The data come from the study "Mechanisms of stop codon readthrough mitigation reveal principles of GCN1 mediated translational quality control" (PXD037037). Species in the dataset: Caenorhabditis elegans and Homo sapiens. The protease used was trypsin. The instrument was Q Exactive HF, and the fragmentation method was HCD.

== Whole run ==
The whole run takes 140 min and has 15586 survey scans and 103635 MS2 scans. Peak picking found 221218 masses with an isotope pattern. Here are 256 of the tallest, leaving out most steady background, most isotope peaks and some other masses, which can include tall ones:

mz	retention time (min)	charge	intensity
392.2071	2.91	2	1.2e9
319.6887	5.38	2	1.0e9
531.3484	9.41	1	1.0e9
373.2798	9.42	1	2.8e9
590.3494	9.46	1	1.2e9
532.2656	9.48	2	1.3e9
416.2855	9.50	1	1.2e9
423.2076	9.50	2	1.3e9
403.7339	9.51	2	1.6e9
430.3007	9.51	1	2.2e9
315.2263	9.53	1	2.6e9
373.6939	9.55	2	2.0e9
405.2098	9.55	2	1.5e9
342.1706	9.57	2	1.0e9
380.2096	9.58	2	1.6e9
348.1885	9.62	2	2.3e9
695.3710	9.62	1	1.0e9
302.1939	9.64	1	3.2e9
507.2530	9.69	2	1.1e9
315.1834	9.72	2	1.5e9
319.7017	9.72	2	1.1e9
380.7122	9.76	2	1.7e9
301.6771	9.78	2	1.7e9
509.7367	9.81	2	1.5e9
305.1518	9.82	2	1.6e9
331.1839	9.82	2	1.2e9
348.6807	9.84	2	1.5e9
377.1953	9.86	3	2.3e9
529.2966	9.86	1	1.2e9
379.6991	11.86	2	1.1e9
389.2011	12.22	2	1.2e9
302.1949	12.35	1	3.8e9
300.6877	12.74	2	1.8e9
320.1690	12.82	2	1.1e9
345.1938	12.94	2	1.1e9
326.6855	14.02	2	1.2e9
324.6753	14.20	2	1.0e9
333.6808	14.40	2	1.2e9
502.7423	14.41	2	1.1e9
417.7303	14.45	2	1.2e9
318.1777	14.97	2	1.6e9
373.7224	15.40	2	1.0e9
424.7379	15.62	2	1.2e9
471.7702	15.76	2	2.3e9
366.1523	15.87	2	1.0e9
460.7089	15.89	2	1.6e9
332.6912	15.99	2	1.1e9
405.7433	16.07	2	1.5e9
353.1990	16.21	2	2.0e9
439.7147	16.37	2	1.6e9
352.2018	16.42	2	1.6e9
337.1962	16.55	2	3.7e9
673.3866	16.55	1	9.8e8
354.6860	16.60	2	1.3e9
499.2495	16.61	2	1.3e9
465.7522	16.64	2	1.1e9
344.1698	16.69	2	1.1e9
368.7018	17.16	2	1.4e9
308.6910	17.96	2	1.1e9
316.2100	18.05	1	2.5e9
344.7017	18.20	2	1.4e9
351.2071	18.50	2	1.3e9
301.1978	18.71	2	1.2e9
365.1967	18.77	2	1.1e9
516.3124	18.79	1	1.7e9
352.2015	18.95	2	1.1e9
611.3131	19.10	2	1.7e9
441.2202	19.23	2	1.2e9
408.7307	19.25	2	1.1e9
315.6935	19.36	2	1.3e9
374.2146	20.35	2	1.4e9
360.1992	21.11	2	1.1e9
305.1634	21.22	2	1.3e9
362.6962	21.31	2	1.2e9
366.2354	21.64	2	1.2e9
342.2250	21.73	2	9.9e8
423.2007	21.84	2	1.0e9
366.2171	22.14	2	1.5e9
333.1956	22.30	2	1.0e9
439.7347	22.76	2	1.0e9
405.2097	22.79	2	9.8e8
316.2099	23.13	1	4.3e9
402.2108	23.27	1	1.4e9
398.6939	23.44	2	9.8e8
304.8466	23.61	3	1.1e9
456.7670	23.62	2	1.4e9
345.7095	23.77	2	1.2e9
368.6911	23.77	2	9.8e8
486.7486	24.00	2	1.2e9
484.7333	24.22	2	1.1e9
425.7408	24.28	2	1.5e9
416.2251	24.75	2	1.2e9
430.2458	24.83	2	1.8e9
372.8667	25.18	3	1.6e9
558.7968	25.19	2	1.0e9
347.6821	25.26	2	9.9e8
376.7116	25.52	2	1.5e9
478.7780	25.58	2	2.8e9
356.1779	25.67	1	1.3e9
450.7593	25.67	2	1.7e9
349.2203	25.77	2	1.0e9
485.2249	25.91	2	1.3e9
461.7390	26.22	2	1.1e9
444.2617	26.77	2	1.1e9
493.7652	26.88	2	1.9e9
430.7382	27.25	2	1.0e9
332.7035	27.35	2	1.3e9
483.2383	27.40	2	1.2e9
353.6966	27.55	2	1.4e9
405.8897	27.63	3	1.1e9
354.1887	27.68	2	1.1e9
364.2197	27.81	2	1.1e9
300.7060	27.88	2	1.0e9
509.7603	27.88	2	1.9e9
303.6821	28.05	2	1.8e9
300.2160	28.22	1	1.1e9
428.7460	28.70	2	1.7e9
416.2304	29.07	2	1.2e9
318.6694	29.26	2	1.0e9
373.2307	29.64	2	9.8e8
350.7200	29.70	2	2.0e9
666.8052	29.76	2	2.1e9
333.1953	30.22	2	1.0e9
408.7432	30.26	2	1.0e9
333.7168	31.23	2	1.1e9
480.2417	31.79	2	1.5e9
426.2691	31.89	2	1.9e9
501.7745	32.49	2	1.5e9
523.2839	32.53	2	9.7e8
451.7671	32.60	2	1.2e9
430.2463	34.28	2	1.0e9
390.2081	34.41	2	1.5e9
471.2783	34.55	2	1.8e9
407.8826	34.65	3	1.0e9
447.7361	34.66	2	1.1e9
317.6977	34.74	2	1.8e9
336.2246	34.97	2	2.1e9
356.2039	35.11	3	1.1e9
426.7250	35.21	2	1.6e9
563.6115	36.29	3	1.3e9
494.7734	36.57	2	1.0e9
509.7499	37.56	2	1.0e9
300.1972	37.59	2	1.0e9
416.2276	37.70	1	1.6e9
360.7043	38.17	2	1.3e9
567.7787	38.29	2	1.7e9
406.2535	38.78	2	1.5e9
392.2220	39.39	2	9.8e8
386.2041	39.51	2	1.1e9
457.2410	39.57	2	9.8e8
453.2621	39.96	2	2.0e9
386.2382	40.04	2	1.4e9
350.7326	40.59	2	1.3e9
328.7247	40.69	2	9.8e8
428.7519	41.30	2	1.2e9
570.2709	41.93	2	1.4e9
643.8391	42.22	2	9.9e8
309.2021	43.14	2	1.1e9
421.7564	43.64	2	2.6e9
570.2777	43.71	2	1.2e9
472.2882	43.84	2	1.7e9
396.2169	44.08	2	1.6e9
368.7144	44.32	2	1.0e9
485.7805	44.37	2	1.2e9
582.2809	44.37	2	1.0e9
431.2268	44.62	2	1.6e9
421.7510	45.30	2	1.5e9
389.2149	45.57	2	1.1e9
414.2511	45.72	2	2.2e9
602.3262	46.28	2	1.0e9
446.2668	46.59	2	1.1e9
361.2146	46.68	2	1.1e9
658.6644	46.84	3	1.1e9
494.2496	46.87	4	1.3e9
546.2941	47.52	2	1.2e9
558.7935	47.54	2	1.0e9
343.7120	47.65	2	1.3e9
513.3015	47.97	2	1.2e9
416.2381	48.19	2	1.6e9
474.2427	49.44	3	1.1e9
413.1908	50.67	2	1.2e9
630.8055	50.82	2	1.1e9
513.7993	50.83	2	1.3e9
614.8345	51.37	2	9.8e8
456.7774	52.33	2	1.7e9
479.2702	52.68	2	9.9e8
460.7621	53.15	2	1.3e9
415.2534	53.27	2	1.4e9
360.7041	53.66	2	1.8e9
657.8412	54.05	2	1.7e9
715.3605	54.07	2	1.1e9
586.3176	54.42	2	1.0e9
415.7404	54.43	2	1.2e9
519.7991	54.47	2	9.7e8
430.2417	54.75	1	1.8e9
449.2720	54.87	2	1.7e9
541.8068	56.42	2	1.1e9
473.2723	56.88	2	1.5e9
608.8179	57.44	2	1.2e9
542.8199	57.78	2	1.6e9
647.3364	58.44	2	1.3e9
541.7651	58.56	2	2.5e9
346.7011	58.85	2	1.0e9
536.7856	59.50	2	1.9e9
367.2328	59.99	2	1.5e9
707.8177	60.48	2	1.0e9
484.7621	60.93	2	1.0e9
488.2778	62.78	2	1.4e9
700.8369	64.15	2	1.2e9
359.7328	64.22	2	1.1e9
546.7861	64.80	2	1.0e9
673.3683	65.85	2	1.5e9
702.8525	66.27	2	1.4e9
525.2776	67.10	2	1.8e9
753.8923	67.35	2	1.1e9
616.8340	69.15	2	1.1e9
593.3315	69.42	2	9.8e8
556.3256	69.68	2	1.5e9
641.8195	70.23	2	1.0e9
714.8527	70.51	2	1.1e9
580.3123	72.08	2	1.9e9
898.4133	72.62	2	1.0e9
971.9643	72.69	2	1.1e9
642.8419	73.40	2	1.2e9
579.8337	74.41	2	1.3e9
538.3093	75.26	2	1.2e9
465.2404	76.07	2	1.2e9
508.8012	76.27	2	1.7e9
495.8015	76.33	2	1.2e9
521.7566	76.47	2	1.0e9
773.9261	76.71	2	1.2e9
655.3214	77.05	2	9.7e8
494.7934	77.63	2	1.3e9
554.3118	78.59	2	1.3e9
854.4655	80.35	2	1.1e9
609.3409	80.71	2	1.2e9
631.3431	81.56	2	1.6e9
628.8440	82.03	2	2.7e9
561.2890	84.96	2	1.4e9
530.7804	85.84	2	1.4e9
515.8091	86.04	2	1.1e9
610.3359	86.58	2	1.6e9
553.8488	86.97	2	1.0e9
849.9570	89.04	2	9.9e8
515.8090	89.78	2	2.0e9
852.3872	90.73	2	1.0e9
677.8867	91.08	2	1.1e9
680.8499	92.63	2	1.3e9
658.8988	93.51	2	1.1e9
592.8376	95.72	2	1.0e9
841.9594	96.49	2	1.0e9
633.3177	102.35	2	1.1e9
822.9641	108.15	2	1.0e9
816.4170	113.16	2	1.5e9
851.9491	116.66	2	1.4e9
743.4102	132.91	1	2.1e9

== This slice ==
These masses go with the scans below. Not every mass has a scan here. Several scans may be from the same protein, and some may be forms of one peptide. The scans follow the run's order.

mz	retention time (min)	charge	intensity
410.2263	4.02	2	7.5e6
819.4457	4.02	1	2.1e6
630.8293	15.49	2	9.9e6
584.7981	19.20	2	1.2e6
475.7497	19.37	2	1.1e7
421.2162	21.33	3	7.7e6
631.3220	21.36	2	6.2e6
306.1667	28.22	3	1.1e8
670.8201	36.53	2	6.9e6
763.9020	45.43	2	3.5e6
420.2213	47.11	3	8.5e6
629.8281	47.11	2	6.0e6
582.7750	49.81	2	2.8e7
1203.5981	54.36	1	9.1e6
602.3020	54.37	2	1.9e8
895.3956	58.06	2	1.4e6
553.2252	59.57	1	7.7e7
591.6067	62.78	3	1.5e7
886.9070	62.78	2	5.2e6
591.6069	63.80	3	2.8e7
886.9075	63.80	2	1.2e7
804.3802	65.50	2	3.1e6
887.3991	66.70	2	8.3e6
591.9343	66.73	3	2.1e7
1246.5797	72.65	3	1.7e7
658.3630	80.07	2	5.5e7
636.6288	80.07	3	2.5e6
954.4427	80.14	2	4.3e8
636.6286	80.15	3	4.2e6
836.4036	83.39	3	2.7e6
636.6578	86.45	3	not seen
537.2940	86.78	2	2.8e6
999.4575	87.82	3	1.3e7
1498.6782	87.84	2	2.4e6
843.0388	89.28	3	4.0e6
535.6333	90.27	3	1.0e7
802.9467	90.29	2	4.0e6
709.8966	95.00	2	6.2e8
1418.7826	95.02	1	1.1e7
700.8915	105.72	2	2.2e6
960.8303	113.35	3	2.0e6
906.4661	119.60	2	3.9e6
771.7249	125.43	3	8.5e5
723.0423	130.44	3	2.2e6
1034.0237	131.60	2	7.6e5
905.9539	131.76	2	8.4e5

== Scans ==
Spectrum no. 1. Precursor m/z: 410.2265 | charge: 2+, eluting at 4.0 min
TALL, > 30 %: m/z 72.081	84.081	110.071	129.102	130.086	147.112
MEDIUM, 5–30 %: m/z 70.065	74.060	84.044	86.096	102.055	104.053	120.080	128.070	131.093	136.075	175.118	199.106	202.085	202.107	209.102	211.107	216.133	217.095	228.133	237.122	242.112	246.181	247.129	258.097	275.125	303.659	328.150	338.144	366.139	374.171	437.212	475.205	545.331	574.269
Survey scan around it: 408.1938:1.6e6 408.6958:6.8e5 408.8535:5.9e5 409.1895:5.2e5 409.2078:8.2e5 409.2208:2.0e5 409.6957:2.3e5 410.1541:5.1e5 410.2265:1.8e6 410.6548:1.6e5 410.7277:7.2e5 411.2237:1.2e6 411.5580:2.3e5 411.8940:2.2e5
Assignments:
110.071 → imm H
147.112 → y1
72.081 → imm V
84.081 → imm K-NH3
129.102 → y1-H2O
130.086 → y1-NH3
275.125 → b2
246.181 → y2
102.055 → imm E
84.044 → imm E-H2O
437.212 → int. HAEV
475.205 → b4
338.144 → int. HAE
574.269 → b5
328.150 → b3-H2O
209.102 → int. HA
545.331 → y5
247.129 → a2
Likeliest peptide: HHAEVVK (confidence 0.98)
Source protein: Large ribosomal subunit protein bL21m (MRPL21, Q7Z2W9, Homo sapiens)

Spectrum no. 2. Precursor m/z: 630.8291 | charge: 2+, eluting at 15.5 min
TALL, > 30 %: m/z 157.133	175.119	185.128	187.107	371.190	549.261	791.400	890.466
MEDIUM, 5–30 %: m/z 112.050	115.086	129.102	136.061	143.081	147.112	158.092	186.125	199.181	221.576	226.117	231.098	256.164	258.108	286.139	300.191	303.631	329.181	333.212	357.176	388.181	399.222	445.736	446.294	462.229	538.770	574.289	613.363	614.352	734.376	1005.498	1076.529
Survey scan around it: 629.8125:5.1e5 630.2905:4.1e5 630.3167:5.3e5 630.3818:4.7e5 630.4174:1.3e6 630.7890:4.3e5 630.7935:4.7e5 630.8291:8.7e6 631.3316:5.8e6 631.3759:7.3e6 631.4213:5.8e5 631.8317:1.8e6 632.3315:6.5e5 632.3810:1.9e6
Assignments:
185.128 → b2
791.400 → y7
175.119 → y1
157.133 → a2
549.261 → y5
890.466 → y8
371.190 → b4
258.108 → int. AAD
1005.498 → y9
1076.529 → y10
734.376 → y6
388.181 → y3-NH3
462.229 → y4
256.164 → b3
574.289 → y11(2+)
538.770 → y10(2+)
143.081 → int. AA
445.736 → y8(2+)
286.139 → int. ADV
158.092 → y1-NH3
231.098 → int. TE
115.086 → int. AA-CO
357.176 → int. AADV
Likeliest peptide: LAADVGK(cam)SGTER (confidence 0.75)
Source protein: ADP/ATP translocase 3 (SLC25A6, P12236, Homo sapiens), if the peptide is right

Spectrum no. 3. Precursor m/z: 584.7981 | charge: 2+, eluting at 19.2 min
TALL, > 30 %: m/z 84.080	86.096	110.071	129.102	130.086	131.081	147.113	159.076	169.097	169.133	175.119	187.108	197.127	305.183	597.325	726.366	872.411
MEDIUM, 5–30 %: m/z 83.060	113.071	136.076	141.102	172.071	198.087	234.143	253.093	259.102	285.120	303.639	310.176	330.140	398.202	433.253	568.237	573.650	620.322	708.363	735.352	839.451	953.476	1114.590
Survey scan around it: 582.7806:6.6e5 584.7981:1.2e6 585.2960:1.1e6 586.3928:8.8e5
Assignments:
129.102 → y1-H2O
147.113 → y1
84.080 → imm K-NH3
86.096 → imm L/I
130.086 → y1-NH3
726.366 → y5
131.081 → a2
597.325 → y4
159.076 → b2
839.451 → y6
310.176 → y2
198.087 → b3-H2O
259.102 → int. SGN
136.076 → imm Y
330.140 → b4
Likeliest peptide: ASGNLETK(cm)YK (confidence 0.75)
Source protein: Non-selective voltage-gated ion channel VDAC3 (VDAC3, Q9Y277, Homo sapiens), if the peptide is right

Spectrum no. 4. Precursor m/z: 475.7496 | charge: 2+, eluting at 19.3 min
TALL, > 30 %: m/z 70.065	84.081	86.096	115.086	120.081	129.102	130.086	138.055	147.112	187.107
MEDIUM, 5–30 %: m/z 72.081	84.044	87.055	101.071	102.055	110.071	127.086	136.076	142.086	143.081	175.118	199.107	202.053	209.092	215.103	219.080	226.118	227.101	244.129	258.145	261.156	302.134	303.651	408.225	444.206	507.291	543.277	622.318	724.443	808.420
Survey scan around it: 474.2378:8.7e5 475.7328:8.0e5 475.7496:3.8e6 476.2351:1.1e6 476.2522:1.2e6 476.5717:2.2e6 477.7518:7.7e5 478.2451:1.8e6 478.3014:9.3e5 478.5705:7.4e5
Assignments:
129.102 → y1-H2O
84.081 → imm K-NH3
147.112 → y1
115.086 → a2
130.086 → y1-NH3
120.081 → imm F
72.081 → imm V
261.156 → y2
622.318 → y5
143.081 → b2
444.206 → b4
408.225 → y3
244.129 → y2-NH3
543.277 → b5
87.055 → imm N
507.291 → y4
808.420 → y6
Likeliest peptide: AAK(cm)DVFNK (confidence 0.75)
Source protein: Non-selective voltage-gated ion channel VDAC3 (VDAC3, Q9Y277, Homo sapiens), if the peptide is right

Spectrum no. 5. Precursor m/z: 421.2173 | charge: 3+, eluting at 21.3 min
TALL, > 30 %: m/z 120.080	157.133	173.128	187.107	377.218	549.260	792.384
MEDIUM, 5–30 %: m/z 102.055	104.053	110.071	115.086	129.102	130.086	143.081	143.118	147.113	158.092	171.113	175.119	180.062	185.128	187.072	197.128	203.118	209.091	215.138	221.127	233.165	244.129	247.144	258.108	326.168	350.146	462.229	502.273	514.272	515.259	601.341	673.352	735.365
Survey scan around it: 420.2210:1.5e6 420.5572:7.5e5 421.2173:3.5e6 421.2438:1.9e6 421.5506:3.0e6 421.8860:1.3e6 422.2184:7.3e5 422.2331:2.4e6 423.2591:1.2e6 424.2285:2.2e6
Assignments:
157.133 → a2
792.384 → y7
549.260 → y5
175.119 → y1
258.108 → int. AAD
185.128 → b2
462.229 → y4
102.055 → imm E
735.365 → y6
158.092 → y1-NH3
Likeliest peptide: LAADVGK(cm)SGTER (confidence 0.75)
Source protein: ADP/ATP translocase 3 (SLC25A6, P12236, Homo sapiens), if the peptide is right

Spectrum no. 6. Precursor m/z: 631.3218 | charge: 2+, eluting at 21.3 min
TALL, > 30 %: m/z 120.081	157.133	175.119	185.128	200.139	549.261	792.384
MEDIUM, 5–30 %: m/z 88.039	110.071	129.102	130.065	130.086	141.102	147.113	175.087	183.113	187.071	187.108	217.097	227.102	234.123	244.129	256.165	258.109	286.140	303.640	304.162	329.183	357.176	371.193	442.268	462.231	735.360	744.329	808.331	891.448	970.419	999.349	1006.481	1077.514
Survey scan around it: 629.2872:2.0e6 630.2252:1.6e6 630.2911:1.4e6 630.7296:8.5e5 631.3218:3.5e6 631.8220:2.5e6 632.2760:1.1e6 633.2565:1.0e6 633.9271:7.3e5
Assignments:
792.384 → y7
185.128 → b2
157.133 → a2
175.119 → y1
549.261 → y5
891.448 → y8
371.193 → b4
1006.481 → y9
258.109 → int. AAD
1077.514 → y10
304.162 → y2
256.165 → b3
462.231 → y4
244.129 → int. GK(cm)
735.360 → y6
187.071 → int. AD
357.176 → int. AADV
88.039 → imm D
286.140 → int. ADV
Likeliest peptide: LAADVGK(cm)SGTER (confidence 0.75)
Source protein: ADP/ATP translocase 3 (SLC25A6, P12236, Homo sapiens), if the peptide is right

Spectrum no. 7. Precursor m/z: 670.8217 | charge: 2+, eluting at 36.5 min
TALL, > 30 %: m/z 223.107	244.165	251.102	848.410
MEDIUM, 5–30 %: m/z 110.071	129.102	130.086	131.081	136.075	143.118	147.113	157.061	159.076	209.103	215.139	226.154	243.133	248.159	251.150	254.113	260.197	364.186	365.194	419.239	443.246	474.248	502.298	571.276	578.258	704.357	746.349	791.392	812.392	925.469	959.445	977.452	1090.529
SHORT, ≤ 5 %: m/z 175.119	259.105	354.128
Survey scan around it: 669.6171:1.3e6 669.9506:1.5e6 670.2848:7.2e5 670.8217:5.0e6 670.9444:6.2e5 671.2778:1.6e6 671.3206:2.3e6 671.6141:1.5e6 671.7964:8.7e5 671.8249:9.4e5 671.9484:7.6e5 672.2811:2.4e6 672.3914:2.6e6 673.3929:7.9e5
Assignments:
223.107 → a2
251.102 → b2
848.410 → y8
136.075 → imm Y
147.113 → y1
129.102 → y1-H2O
977.452 → y9
215.139 → int. LE-CO
243.133 → int. LE
502.298 → y4
364.186 → b3
130.086 → y1-NH3
1090.529 → y10
791.392 → y7
959.445 → y9-H2O
260.197 → y2
704.357 → y6
Likeliest peptide: SYLEGSSDNQLK (confidence 0.99)
Source protein: Probable ATP-dependent RNA helicase DDX20 (DDX20, Q9UHI6, Homo sapiens)

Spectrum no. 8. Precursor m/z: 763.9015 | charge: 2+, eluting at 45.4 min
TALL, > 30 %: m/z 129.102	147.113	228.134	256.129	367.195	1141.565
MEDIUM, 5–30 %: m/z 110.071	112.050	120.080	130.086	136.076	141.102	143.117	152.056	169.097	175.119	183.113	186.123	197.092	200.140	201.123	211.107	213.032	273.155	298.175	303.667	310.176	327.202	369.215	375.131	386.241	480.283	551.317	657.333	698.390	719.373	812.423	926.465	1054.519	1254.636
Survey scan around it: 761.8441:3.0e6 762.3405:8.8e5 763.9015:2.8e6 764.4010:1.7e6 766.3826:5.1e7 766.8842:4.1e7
Assignments:
256.129 → b2-NH3
1141.565 → y10
367.195 → y3
129.102 → y1-H2O
147.113 → y1
1254.636 → y11
136.076 → imm Y
386.241 → b3
480.283 → y4
130.086 → y1-NH3
551.317 → y5
369.215 → b3-NH3
926.465 → y8
273.155 → b2
310.176 → y2
120.080 → imm F
183.113 → int. LS-H2O
1054.519 → y9
201.123 → int. LS
698.390 → y6
812.423 → y7
Likeliest peptide: SK(cam)LSQNNFALGYK (confidence 0.55) / (cam)-SKLSQNNFALGYK (confidence 0.15)
The site of the modification is ambiguous.
Source protein: Non-selective voltage-gated ion channel VDAC3 (VDAC3, Q9Y277, Homo sapiens), if the peptide is right

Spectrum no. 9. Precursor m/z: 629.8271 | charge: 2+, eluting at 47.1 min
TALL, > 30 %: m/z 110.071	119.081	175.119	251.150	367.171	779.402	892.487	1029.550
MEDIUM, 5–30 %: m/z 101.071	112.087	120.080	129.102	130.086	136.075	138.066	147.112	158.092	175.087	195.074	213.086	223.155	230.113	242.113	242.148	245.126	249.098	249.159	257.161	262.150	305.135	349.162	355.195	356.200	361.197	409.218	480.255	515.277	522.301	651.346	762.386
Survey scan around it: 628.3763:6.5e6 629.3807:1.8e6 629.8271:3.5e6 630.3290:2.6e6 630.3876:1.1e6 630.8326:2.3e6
Assignments:
110.071 → imm H
779.402 → y6
892.487 → y7
175.119 → y1
367.171 → b3
1029.550 → y8
251.150 → int. HL
223.155 → int. HL-CO
651.346 → y5
522.301 → y4
230.113 → b2
120.080 → imm F
515.277 → y8(2+)
349.162 → b3-H2O
409.218 → y3
480.255 → b4
262.150 → y2
112.087 → imm R-NH3
213.086 → b2-NH3
101.071 → imm Q
158.092 → y1-NH3
245.126 → y2-NH3
242.148 → int. LQ
Likeliest peptide: TQHLQELFSR (confidence 0.99)
Source protein: Probable ATP-dependent RNA helicase DDX20 (DDX20, Q9UHI6, Homo sapiens)

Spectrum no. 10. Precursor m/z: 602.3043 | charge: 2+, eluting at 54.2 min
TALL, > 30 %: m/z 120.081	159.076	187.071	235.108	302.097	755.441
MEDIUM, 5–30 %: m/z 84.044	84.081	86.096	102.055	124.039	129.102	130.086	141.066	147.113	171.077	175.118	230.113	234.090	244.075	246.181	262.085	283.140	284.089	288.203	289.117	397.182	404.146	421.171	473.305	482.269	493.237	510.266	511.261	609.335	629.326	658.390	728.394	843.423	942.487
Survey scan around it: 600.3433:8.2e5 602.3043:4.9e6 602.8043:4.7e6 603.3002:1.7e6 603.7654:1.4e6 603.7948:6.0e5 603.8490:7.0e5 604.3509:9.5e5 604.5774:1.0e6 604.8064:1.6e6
Assignments:
302.097 → b3
755.441 → y7
187.071 → b2
120.081 → imm F
159.076 → a2
147.113 → y1
510.266 → int. PANNI
397.182 → int. PANN
86.096 → imm L/I
84.081 → imm K-NH3
284.089 → b3-H2O
129.102 → y1-H2O
658.390 → y6
130.086 → y1-NH3
84.044 → imm E-H2O
102.055 → imm E
609.335 → int. PANNIV
246.181 → y2
283.140 → int. PAN
473.305 → y4
Likeliest peptide: GEDFPANNIVK (confidence 0.99)
Source protein: Translocon-associated protein subunit alpha (SSR1, P43307, Homo sapiens)

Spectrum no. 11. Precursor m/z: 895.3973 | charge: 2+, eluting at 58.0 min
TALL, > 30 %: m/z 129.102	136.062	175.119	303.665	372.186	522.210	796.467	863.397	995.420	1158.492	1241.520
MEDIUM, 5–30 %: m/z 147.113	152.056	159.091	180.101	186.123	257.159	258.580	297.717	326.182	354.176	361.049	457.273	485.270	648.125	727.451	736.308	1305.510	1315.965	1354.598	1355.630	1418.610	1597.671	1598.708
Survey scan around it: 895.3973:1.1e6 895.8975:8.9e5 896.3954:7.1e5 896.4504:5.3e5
Assignments: no assignments
Likeliest peptide: unidentified

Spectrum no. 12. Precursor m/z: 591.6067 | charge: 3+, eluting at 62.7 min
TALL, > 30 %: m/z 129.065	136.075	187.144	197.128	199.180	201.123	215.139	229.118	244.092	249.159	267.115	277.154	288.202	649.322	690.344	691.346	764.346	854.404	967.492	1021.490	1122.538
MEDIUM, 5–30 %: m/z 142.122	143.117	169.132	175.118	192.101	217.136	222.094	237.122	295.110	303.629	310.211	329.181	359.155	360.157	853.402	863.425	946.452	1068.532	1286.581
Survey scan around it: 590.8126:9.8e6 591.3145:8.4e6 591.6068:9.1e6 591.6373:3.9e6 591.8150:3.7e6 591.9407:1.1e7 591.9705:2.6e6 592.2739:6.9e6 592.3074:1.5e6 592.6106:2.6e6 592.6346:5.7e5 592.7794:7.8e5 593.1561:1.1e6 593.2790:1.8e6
Assignments:
244.092 → b3
136.075 → imm Y
129.065 → b2
1021.490 → y8
649.322 → y4
1122.538 → y9
764.346 → y5
863.425 → y6
946.452 → y7-H2O
360.157 → int. DIM
Likeliest peptide: GADIMYTGTVDC(cam)WRK (confidence 0.99)
Source protein: ADP/ATP translocase 3 (SLC25A6, P12236, Homo sapiens) (or a close relative)

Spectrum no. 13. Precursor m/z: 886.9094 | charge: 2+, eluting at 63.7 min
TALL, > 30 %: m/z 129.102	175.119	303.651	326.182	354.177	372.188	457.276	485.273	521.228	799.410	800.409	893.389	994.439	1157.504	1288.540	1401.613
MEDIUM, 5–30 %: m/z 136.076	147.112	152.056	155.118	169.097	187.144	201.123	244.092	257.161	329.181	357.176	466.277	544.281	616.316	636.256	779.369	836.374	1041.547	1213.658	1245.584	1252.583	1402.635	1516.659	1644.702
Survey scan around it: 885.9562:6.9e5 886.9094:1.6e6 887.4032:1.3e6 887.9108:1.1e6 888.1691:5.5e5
Assignments:
1288.540 → y10
1157.504 → y9
521.228 → y3
372.188 → b4
994.439 → y8
893.389 → y7
1401.613 → y11
175.119 → y1
485.273 → b5
457.276 → a5
354.177 → b4-H2O
1644.702 → y14
616.316 → b6
257.161 → b3
136.076 → imm Y
836.374 → y6
244.092 → int. GAD
636.256 → y4
1252.583 → b12
1516.659 → y12
201.123 → int. TV
357.176 → int. GADI
779.369 → b7
169.097 → b2-NH3
Likeliest peptide: KGADIMYTGTVDC(cam)WR (confidence 0.99)
Source protein: ADP/ATP translocase 3 (SLC25A6, P12236, Homo sapiens) (or a close relative)

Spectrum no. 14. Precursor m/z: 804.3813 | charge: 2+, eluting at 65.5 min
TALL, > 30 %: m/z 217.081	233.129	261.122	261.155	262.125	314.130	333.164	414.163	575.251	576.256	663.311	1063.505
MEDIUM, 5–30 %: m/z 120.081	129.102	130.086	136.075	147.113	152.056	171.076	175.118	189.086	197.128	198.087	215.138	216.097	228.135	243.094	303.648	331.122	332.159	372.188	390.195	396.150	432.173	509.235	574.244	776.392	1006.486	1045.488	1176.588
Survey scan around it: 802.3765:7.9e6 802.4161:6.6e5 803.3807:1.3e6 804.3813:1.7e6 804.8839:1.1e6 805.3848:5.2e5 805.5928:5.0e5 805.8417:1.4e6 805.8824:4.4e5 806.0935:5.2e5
Assignments:
1063.505 → y9
414.163 → b4-H2O
663.311 → y5
261.155 → y2
217.081 → b2
129.102 → y1-H2O
432.173 → b4
331.122 → b3
1176.588 → y10
776.392 → y6
147.113 → y1
130.086 → y1-NH3
372.188 → y3-H2O
189.086 → a2
1006.486 → y8
390.195 → y3
1045.488 → y9-H2O
Likeliest peptide: TDNTLGTEISWENK (confidence 0.99)
Source protein: Non-selective voltage-gated ion channel VDAC3 (VDAC3, Q9Y277, Homo sapiens)

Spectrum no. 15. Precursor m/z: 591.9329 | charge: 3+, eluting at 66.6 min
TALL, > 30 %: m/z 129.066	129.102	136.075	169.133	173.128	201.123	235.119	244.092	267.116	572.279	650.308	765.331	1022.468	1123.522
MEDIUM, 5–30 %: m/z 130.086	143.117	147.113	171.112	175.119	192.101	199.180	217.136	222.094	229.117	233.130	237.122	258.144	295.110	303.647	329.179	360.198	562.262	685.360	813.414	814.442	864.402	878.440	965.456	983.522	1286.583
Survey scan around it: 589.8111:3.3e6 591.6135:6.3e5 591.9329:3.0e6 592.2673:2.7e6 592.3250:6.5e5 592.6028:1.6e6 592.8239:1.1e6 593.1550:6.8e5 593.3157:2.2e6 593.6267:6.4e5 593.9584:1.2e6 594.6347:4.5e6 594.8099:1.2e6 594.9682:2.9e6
Compared with scan 12, this peptide measures about 0.98 Da heavier. The peaks in common include that scan's b2 and b3. Shifted by that mass: that scan's y4 to 650.308, y5 to 765.331, y6 to 864.402, y8 to 1022.468, y9 to 1123.522.
Assignments:
201.123 → int. TV
136.075 → imm Y
244.092 → b3
267.116 → int. MY-CO
129.066 → b2
173.128 → int. TV-CO
1123.522 → y9
1022.468 → y8
765.331 → y5
650.308 → y4
129.102 → y1-H2O
229.117 → int. DI
258.144 → int. GTV
147.113 → y1
130.086 → y1-NH3
864.402 → y6
1286.583 → y10
965.456 → y7
562.262 → y9(2+)
295.110 → int. MY
Likeliest peptide: GADIMYTGTVDC(cam)WR(cit)K (confidence 0.80)
Source protein: ADP/ATP translocase 3 (SLC25A6, P12236, Homo sapiens) (or a close relative), if the peptide is right

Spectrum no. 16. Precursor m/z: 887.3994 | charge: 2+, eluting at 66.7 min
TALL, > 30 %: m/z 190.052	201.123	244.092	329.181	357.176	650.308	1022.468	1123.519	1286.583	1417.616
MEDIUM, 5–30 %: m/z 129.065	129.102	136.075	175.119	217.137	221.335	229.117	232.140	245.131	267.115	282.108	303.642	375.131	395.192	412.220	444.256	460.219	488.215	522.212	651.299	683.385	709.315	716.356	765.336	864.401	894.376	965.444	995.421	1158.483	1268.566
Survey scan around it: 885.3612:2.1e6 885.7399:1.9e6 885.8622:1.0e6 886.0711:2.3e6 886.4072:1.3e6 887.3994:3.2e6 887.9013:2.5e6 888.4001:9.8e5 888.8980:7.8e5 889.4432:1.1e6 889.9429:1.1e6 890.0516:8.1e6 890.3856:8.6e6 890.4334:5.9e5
Relative to scan 12, the neutral mass is about 0.99 Da heavier. Shared peaks include that scan's b2 and b3. Moved by the same mass: that scan's y4 to 650.308, y5 to 765.336, y6 to 864.401, y8 to 1022.468, y9 to 1123.519.
Assignments:
244.092 → b3
1123.519 → y9
1286.583 → y10
329.181 → a4
1022.468 → y8
1417.616 → y11
357.176 → b4
650.308 → y4
201.123 → int. TV
375.131 → int. VDC(cam)
765.336 → y5
864.401 → y6
129.065 → b2
488.215 → b5
965.444 → y7
136.075 → imm Y
1268.566 → y10-H2O
229.117 → int. DI
460.219 → a5
245.131 → int. IM
129.102 → y1-H2O
217.137 → int. IM-CO
709.315 → y11(2+)
Likeliest peptide: GADIMYTGTVDC(cam)WR(cit)K (confidence 0.75)
Source protein: ADP/ATP translocase 3 (SLC25A6, P12236, Homo sapiens) (or a close relative), if the peptide is right

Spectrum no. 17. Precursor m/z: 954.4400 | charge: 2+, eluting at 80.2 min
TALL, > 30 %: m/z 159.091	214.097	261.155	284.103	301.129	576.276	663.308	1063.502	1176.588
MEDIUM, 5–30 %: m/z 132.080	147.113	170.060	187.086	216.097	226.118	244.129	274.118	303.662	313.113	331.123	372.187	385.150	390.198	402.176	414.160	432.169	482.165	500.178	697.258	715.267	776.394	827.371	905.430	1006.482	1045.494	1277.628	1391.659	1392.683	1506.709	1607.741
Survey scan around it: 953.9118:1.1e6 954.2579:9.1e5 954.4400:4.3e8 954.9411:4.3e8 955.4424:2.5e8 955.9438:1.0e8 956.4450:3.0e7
Compared with scan 14, this peptide measures about 300.12 Da heavier. Recurring here: that scan's y1, y2, y3, y5, y6, y8, y9 and y10.
Assignments:
159.091 → imm W
1063.502 → y9
663.308 → y5
284.103 → b2-NH3
261.155 → y2
301.129 → b2
576.276 → y4
1176.588 → y10
776.394 → y6
372.187 → y3-H2O
390.198 → y3
216.097 → int. NT
274.118 → int. SW
1006.482 → y8
147.113 → y1
331.123 → int. NTD
1277.628 → y11
905.430 → y7
1607.741 → y14
385.150 → b3-NH3
244.129 → y2-NH3
313.113 → int. NTD-H2O
500.178 → b4-NH3
402.176 → b3
715.267 → b6-NH3
1045.494 → y9-H2O
432.169 → int. TDNT
827.371 → b7-H2O
1506.709 → y13
Likeliest peptide: WNTDNTLGTEISWENK (confidence 0.99)
Source protein: Non-selective voltage-gated ion channel VDAC3 (VDAC3, Q9Y277, Homo sapiens)

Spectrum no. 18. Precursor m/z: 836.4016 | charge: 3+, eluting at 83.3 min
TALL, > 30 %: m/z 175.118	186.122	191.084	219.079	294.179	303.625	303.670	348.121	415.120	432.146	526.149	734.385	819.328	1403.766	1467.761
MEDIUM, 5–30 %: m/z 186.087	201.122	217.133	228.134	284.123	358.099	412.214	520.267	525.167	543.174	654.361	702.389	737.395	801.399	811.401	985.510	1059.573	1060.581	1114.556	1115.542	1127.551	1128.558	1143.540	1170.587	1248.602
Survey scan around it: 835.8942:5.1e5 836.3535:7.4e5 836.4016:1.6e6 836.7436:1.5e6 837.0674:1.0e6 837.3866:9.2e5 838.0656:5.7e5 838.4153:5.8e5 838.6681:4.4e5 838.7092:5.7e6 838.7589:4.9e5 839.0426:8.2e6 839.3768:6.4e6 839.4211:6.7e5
Assignments:
219.079 → b2
1467.761 → y13
348.121 → b3
1403.766 → y13-CH4SO
175.118 → y1
734.385 → y13(2+)
191.084 → a2
284.123 → b3-CH4SO
654.361 → y5
228.134 → int. AGV
702.389 → y13-CH4SO(2+)
1170.587 → y10
737.395 → y6-CH4SO
985.510 → y8
801.399 → y6
520.267 → y9-NH3(2+)
412.214 → int. PSLN
Likeliest peptide: M(ox)AEYTNSAGVPSLNAALM(ox)HTLQR (confidence 0.90)
Source protein: Golgi SNAP receptor complex member 1 (GOSR1, O95249, Homo sapiens)

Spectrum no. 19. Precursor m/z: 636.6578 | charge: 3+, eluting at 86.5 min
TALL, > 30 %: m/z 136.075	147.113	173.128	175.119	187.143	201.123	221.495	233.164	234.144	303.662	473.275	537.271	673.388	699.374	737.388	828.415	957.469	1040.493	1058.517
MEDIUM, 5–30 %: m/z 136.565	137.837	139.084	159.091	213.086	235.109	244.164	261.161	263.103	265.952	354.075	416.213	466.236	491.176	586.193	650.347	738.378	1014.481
Assignments:
737.388 → y7
147.113 → y1
828.415 → b7
673.388 → y7-CH4SO
957.469 → b8
1040.493 → b9-H2O
473.275 → y5-CH4SO
699.374 → b6
537.271 → y5
1058.517 → b9
466.236 → y4
650.347 → y6
Likeliest peptide: NSDRLIEETISIAM(ox)ATK (confidence 0.90)
Source protein: Golgi SNAP receptor complex member 1 (GOSR1, O95249, Homo sapiens)

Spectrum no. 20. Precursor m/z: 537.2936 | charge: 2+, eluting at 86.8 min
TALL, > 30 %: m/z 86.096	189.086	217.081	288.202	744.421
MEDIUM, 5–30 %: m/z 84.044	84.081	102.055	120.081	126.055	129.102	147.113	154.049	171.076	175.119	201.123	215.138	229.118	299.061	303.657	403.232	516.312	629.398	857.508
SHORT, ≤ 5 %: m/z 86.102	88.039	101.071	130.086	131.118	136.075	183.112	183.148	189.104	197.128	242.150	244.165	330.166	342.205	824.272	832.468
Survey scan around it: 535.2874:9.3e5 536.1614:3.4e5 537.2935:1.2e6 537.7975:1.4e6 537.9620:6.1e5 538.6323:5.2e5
Assignments:
86.096 → imm L/I
288.202 → y2
217.081 → b2
189.086 → a2
744.421 → y6
629.398 → y5
175.119 → y1
857.508 → y7
201.123 → int. ID-CO
229.118 → int. ID
516.312 → y4
403.232 → y3
102.055 → imm E
84.044 → imm E-H2O
342.205 → int. IDL
330.166 → b3
88.039 → imm D
Likeliest peptide: SEIDLLDIR (confidence 0.99)
Source protein: Annexin A3 (ANXA3, P12429, Homo sapiens)

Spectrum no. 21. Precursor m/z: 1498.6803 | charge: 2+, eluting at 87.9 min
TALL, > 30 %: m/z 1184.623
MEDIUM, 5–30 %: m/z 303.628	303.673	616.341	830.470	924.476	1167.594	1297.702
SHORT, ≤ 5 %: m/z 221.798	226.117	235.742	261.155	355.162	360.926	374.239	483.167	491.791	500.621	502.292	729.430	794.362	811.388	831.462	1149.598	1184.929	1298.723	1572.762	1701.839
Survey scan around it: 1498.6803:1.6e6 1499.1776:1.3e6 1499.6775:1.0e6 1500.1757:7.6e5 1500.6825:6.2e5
Assignments:
1184.623 → y10
1297.702 → y11
1167.594 → y10-NH3
830.470 → y7
616.341 → y5
261.155 → y2
226.117 → int. PQ
729.430 → y6
502.292 → y4
355.162 → int. PQE
374.239 → y3
Likeliest peptide: VEM(ox)GTSSQNDVDM(ox)SWIPQETLNQINK (confidence 0.90)
Source protein: Translocon-associated protein subunit alpha (SSR1, P43307, Homo sapiens)

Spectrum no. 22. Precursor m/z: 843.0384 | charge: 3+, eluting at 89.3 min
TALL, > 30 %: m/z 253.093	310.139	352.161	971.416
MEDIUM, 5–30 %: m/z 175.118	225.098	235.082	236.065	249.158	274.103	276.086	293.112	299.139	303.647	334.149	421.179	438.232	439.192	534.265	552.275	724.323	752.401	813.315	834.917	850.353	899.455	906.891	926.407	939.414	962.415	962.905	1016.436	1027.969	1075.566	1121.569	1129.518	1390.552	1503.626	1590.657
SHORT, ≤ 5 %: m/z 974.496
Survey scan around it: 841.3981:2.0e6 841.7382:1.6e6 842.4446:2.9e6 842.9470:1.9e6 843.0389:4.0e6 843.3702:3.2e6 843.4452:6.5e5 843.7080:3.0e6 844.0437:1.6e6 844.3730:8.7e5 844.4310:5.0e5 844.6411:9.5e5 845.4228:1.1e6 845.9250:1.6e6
Assignments:
253.093 → b2
310.139 → y2
352.161 → b3
971.416 → b17(2+)
534.265 → b5-H2O
225.098 → a2
439.192 → b4
850.353 → b15(2+)
293.112 → y2-NH3
421.179 → b4-H2O
906.891 → b16(2+)
724.323 → b7
1016.436 → b9
334.149 → b3-H2O
962.905 → b17-NH3(2+)
1129.518 → b10
235.082 → b2-H2O
552.275 → b5
962.415 → b17-H2O(2+)
Likeliest peptide: DHVSLGDYEIHDGM(ox)NLELYYQ (confidence 0.99)
Source protein: Ubiquitin-like protein 5 (UBL5, Q9BZL1, Homo sapiens)

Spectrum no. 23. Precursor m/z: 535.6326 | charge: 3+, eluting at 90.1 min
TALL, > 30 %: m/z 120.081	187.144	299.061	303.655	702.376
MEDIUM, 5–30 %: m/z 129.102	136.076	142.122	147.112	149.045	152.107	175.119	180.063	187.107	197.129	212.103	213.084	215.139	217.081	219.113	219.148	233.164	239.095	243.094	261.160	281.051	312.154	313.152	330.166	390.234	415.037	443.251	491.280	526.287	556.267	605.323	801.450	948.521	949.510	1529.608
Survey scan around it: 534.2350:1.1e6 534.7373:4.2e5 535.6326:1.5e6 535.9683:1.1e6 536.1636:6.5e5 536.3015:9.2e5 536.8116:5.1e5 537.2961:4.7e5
Assignments:
702.376 → y6
120.081 → imm F
187.144 → a2
187.107 → y3-NH3(2+)
215.139 → b2
197.129 → b2-H2O
330.166 → int. TLD
605.323 → y5
312.154 → int. TLD-H2O
261.160 → int. IF
491.280 → y4
129.102 → y1-H2O
526.287 → b5-H2O
212.103 → int. PN
948.521 → y8
390.234 → y3
147.112 → y1
801.450 → y7
217.081 → int. DT
313.152 → int. PNT
233.164 → int. IF-CO
443.251 → b4
Likeliest peptide: LTLDTIFVPNTGK(cm)K (confidence 0.70)
Source protein: Non-selective voltage-gated ion channel VDAC3 (VDAC3, Q9Y277, Homo sapiens), if the peptide is right

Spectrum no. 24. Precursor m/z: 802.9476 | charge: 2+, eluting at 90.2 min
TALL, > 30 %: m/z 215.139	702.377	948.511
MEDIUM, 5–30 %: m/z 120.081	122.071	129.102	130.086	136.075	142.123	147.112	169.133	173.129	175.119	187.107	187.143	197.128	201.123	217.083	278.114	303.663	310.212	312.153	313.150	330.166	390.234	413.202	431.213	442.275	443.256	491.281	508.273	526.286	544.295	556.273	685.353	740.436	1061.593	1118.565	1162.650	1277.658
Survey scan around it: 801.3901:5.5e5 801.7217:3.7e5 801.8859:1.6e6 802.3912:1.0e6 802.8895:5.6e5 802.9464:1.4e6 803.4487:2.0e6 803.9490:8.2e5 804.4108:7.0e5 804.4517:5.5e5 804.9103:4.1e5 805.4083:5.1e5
Assignments:
702.377 → y6
215.139 → b2
948.511 → y8
187.143 → a2
197.128 → b2-H2O
330.166 → int. TLD
312.153 → int. TLD-H2O
556.273 → int. PNTGK(cm)
310.212 → b3-H2O
1061.593 → y9
526.286 → b5-H2O
120.081 → imm F
685.353 → y6-NH3
147.112 → y1
544.295 → b5
390.234 → y3
491.281 → y4
1162.650 → y10
313.150 → int. PNT
431.213 → int. TLDT
129.102 → y1-H2O
1277.658 → y11
217.083 → int. DT
130.086 → y1-NH3
Likeliest peptide: LTLDTIFVPNTGK(cm)K (confidence 0.75)
Source protein: Non-selective voltage-gated ion channel VDAC3 (VDAC3, Q9Y277, Homo sapiens), if the peptide is right

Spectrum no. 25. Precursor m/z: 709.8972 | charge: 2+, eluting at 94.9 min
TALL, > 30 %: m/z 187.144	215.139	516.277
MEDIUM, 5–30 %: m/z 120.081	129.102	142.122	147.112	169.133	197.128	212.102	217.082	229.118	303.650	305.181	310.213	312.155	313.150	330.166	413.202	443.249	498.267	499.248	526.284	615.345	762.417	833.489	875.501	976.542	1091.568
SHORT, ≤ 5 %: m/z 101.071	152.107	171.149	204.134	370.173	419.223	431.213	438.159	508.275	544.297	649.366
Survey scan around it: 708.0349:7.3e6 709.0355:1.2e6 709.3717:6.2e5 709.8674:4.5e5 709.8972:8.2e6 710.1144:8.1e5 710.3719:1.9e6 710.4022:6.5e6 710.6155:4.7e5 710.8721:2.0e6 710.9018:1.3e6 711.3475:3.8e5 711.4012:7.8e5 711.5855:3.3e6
Assignments:
516.277 → y5
187.144 → a2
215.139 → b2
762.417 → y7
197.128 → b2-H2O
330.166 → int. TLD
615.345 → y6
312.155 → int. TLD-H2O
305.181 → y3
310.213 → b3-H2O
313.150 → int. PNT
498.267 → y5-H2O
875.501 → y8
499.248 → y5-NH3
212.102 → int. PN
1091.568 → y10
217.082 → int. DT
526.284 → b5-H2O
229.118 → int. LD
129.102 → y1-H2O
443.249 → b4
147.112 → y1
120.081 → imm F
976.542 → y9
431.213 → int. TLDT
419.223 → y4
204.134 → y2
370.173 → int. PNTG
544.297 → b5
Likeliest peptide: LTLDTIFVPNTGK (confidence 0.99)
Source protein: Non-selective voltage-gated ion channel VDAC3 (VDAC3, Q9Y277, Homo sapiens)

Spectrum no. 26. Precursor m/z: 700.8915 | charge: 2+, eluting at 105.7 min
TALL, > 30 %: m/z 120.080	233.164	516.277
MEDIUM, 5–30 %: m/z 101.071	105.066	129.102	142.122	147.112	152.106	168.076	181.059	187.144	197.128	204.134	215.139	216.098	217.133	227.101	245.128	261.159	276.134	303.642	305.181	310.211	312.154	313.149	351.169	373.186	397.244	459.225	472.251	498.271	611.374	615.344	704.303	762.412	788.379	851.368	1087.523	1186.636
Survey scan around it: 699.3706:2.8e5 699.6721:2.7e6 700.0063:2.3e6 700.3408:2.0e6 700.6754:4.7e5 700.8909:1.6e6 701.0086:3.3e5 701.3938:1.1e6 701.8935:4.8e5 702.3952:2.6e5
Against scan 25, the neutral mass is about 18.01 Da lighter. Shared peaks include scan 25's b2, y1, y2, y3, y5, y6 and y7.
Assignments:
120.080 → imm F
516.277 → y5
233.164 → int. IF-CO
187.144 → a2
261.159 → int. IF
762.412 → y7
215.139 → b2
216.098 → int. NT
305.181 → y3
615.344 → y6
197.128 → b2-H2O
129.102 → y1-H2O
147.112 → y1
459.225 → int. D(-h2o)TIF
1186.636 → y11
204.134 → y2
313.149 → int. PNT
310.211 → b3-H2O
312.154 → int. TLD(-h2o)
Likeliest peptide: LTLD(-h2o)TIFVPNTGK (confidence 0.70) / LTLDT(-h2o)IFVPNTGK (confidence 0.15)
The site of the modification is ambiguous.
Source protein: Non-selective voltage-gated ion channel VDAC3 (VDAC3, Q9Y277, Homo sapiens)

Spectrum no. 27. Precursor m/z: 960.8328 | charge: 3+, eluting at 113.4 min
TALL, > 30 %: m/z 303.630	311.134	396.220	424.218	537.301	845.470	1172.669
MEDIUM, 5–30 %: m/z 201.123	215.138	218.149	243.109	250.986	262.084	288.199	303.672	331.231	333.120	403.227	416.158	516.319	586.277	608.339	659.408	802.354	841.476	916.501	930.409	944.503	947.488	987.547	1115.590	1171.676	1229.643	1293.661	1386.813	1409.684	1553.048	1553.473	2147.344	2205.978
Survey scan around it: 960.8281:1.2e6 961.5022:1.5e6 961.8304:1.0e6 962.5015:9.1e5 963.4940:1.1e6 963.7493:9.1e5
Assignments:
537.301 → y9(2+)
916.501 → y15(2+)
947.488 → b17(2+)
516.319 → y4
403.227 → y3
288.199 → y2
Likeliest peptide: GIGTDEFTLNRIM(ox)VSRSEIDLLDIR as its M+1 isotope (confidence 0.55) / GIGTDEFTLN(deam)RIM(ox)VSRSEIDLLDIR (confidence 0.05)
A deamidated peptide is hard to tell from a heavier isotope of the unmodified one.
Source protein: Annexin A3 (ANXA3, P12429, Homo sapiens), if the peptide is right

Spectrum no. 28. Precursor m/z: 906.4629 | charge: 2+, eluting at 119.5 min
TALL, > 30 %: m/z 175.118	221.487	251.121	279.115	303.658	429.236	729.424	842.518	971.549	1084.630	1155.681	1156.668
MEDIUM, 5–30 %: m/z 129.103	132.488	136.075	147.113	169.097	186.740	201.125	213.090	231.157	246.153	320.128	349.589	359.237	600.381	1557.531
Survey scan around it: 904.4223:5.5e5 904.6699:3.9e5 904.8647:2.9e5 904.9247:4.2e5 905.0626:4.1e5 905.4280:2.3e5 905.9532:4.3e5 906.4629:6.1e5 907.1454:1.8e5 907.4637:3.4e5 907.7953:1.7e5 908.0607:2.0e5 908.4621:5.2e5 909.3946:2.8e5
Assignments:
251.121 → a2
971.549 → y8
175.118 → y1
1084.630 → y9
1155.681 → y10
842.518 → y7
279.115 → b2
729.424 → y6
246.153 → y2
320.128 → int. TM(ox)A
600.381 → y5
359.237 → y3
Likeliest peptide: MFETM(ox)AIEIEQLLAR as its M+1 isotope (confidence 0.90)
Source protein: Golgi SNAP receptor complex member 1 (GOSR1, O95249, Homo sapiens)

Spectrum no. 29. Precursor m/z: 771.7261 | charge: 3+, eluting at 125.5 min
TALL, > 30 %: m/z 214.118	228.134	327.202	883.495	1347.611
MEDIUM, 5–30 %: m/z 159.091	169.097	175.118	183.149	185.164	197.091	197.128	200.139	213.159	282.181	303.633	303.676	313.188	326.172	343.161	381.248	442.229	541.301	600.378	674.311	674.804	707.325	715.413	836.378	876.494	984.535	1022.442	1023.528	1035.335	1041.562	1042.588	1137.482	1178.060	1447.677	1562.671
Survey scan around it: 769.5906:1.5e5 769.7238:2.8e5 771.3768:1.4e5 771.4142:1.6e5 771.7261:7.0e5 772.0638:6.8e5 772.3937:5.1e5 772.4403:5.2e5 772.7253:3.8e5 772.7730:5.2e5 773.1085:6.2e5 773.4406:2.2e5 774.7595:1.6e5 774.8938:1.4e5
Assignments:
214.118 → b2
1347.611 → y10
327.202 → b3
228.134 → int. NL
185.164 → int. LV-CO
213.159 → int. LV
343.161 → int. NLD
1022.442 → y7
175.118 → y1
1137.482 → y8
707.325 → y5
326.172 → int. PLD
200.139 → int. NL-CO
442.229 → int. VNLD
197.091 → b2-NH3
836.378 → y6
159.091 → imm W
674.311 → y10(2+)
197.128 → int. VP
313.188 → int. VVN
Likeliest peptide: VNLVVNLDVPLDWETYMHR (confidence 0.90)
Source protein: Probable ATP-dependent RNA helicase DDX20 (DDX20, Q9UHI6, Homo sapiens)

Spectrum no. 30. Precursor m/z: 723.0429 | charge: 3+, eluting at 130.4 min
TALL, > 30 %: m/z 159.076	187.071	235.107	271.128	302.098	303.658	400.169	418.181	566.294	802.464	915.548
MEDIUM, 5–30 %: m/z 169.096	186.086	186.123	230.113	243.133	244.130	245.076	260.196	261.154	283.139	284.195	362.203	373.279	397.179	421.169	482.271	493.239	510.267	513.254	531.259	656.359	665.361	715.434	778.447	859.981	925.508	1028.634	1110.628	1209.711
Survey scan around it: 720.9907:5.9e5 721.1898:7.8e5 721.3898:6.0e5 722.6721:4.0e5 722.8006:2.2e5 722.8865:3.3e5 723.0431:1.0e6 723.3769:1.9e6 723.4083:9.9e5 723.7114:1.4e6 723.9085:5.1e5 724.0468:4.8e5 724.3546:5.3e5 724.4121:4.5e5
Relative to scan 10, the neutral mass is about 963.51 Da heavier. Shared peaks include scan 10's b2 and b3. Shifted by that mass: scan 10's y1 to 1110.628 (y9 here).
Assignments:
302.098 → b3
187.071 → b2
159.076 → a2
566.294 → y5
261.154 → y2
665.361 → y6
362.203 → y3
397.179 → int. PANN
778.447 → y7
510.267 → int. PANNI
169.096 → int. PA
1110.628 → y9
283.139 → int. PAN
925.508 → y8
859.981 → y15(2+)
186.086 → int. AN
244.130 → y2-NH3
245.076 → int. ED
Likeliest peptide: GEDFPANNIVK(cam)FLVGFTNK (confidence 0.90)
Source protein: Translocon-associated protein subunit alpha (SSR1, P43307, Homo sapiens)

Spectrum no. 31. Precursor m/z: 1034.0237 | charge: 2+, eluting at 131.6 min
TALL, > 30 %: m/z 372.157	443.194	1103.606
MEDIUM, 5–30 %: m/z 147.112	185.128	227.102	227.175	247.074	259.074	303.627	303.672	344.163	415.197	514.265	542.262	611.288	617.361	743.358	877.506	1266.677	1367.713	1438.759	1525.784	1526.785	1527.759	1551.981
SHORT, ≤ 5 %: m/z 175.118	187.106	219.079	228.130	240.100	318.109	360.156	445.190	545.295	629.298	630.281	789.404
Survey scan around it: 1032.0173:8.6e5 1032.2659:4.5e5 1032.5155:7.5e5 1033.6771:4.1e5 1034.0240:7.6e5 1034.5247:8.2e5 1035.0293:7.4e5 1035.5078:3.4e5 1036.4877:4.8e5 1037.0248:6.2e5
Assignments:
443.194 → b4
372.157 → b3
1103.606 → y10
542.262 → b5
259.074 → b2
344.163 → a3
415.197 → a4
1266.677 → y11
1367.713 → y12
617.361 → y6
1526.785 → y14 M+1
611.288 → b6-H2O
227.102 → int. PE
514.265 → a5
1525.784 → y14
147.112 → y1
1438.759 → y13
185.128 → int. LA
877.506 → y8
629.298 → b6
187.106 → int. VS
Likeliest peptide: (pyro)-QM(ox)LAVSATYPEFLANALTK (confidence 0.99)
Source protein: Probable ATP-dependent RNA helicase DDX20 (DDX20, Q9UHI6, Homo sapiens)

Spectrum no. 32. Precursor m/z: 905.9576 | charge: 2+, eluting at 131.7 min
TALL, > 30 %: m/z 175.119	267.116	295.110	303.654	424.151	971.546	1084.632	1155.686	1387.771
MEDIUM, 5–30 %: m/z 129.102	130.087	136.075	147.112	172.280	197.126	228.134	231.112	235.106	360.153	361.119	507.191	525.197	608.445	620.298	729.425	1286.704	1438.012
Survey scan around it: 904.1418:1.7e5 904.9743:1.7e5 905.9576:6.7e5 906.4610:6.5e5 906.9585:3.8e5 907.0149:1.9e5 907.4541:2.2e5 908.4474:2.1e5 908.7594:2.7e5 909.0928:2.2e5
Assignments:
1155.686 → y10
971.546 → y8
267.116 → a2
1084.632 → y9
175.119 → y1
295.110 → b2
424.151 → b3
1387.771 → y12
1286.704 → y11
507.191 → b4-H2O
525.197 → b4
360.153 → b3-CH4SO
231.112 → b2-CH4SO
729.425 → y6
Likeliest peptide: M(ox)FETMAIEIEQLLAR (confidence 0.99)
Source protein: Golgi SNAP receptor complex member 1 (GOSR1, O95249, Homo sapiens)

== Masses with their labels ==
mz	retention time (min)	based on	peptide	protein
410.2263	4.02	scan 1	HHAEVVK	MRPL21
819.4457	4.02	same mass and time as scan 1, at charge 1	HHAEVVK	MRPL21
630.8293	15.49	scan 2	LAADVGK(cam)SGTER (uncertain)	SLC25A6, if the peptide is right
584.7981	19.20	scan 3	ASGNLETK(cm)YK (uncertain)	VDAC3, if the peptide is right
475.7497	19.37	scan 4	AAK(cm)DVFNK (uncertain)	VDAC3, if the peptide is right
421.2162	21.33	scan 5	LAADVGK(cm)SGTER (uncertain)	SLC25A6, if the peptide is right
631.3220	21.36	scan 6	LAADVGK(cm)SGTER (uncertain)	SLC25A6, if the peptide is right
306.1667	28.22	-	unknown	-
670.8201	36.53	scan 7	SYLEGSSDNQLK	DDX20
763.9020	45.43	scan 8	SK(cam)LSQNNFALGYK (uncertain)	VDAC3, if the peptide is right
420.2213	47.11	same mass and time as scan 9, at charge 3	TQHLQELFSR	DDX20
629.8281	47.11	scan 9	TQHLQELFSR	DDX20
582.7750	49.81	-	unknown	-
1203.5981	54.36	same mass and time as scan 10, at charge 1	GEDFPANNIVK	SSR1
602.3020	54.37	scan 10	GEDFPANNIVK	SSR1
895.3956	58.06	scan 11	unknown	-
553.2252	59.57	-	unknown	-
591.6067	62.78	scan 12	GADIMYTGTVDC(cam)WRK	SLC25A6 (or a close relative)
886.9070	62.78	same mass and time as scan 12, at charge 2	GADIMYTGTVDC(cam)WRK	SLC25A6 (or a close relative)
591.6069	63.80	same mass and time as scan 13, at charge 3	KGADIMYTGTVDC(cam)WR	SLC25A6 (or a close relative)
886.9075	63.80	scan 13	KGADIMYTGTVDC(cam)WR	SLC25A6 (or a close relative)
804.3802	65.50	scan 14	TDNTLGTEISWENK	VDAC3
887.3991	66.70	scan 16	GADIMYTGTVDC(cam)WR(cit)K (uncertain)	SLC25A6 (or a close relative), if the peptide is right
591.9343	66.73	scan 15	GADIMYTGTVDC(cam)WR(cit)K (uncertain)	SLC25A6 (or a close relative), if the peptide is right
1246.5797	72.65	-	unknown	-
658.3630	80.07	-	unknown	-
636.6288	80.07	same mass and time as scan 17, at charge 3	WNTDNTLGTEISWENK	VDAC3
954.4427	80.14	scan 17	WNTDNTLGTEISWENK	VDAC3
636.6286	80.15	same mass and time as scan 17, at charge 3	WNTDNTLGTEISWENK	VDAC3
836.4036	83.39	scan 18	M(ox)AEYTNSAGVPSLNAALM(ox)HTLQR	GOSR1
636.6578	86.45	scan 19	NSDRLIEETISIAM(ox)ATK	GOSR1
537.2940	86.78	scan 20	SEIDLLDIR	ANXA3
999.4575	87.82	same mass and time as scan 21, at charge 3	VEM(ox)GTSSQNDVDM(ox)SWIPQETLNQINK	SSR1
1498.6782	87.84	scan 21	VEM(ox)GTSSQNDVDM(ox)SWIPQETLNQINK	SSR1
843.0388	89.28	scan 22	DHVSLGDYEIHDGM(ox)NLELYYQ	UBL5
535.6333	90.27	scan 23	LTLDTIFVPNTGK(cm)K (uncertain)	VDAC3, if the peptide is right
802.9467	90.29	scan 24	LTLDTIFVPNTGK(cm)K (uncertain)	VDAC3, if the peptide is right
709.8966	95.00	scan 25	LTLDTIFVPNTGK	VDAC3
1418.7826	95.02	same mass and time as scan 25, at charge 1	LTLDTIFVPNTGK	VDAC3
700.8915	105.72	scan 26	LTLD(-h2o)TIFVPNTGK (site uncertain)	VDAC3
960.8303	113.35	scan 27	GIGTDEFTLNRIM(ox)VSRSEIDLLDIR as its M+1 isotope (uncertain)	ANXA3, if the peptide is right
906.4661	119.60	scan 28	MFETM(ox)AIEIEQLLAR as its M+1 isotope	GOSR1
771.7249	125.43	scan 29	VNLVVNLDVPLDWETYMHR	DDX20
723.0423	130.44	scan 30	GEDFPANNIVK(cam)FLVGFTNK	SSR1
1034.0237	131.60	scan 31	(pyro)-QM(ox)LAVSATYPEFLANALTK	DDX20
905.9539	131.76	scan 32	M(ox)FETMAIEIEQLLAR	GOSR1

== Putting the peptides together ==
- Scans 7, 9, 29 and 31: 4 peptides of Probable ATP-dependent RNA helicase DDX20 (DDX20, Q9UHI6, Homo sapiens). These scans cover residues 238-256, 297-306, 378-396 and 672-683 of its 824 residues.
- Scans 10, 21 and 30: 3 peptides of Translocon-associated protein subunit alpha (SSR1, P43307, Homo sapiens). These scans cover residues 92-110 and 241-266 of its 286 residues.
- Scans 12 and 13: 2 peptides of ADP/ATP translocase 3 (SLC25A6, P12236, Homo sapiens). These scans cover residues 245-260 of its 298 residues. Each could also come from a close relative. Scans 2, 5, 6, 15 and 16 may belong here too.
- Scans 14, 17, 25 and 26: 3 peptides of Non-selective voltage-gated ion channel VDAC3 (VDAC3, Q9Y277, Homo sapiens). These scans cover residues 75-90 and 97-109 of its 283 residues. Scans 3, 4, 8, 23 and 24 may belong here too.
- Scans 18, 19, 28 and 32: 3 peptides of Golgi SNAP receptor complex member 1 (GOSR1, O95249, Homo sapiens). These scans cover residues 66-80, 88-110 and 172-188 of its 250 residues.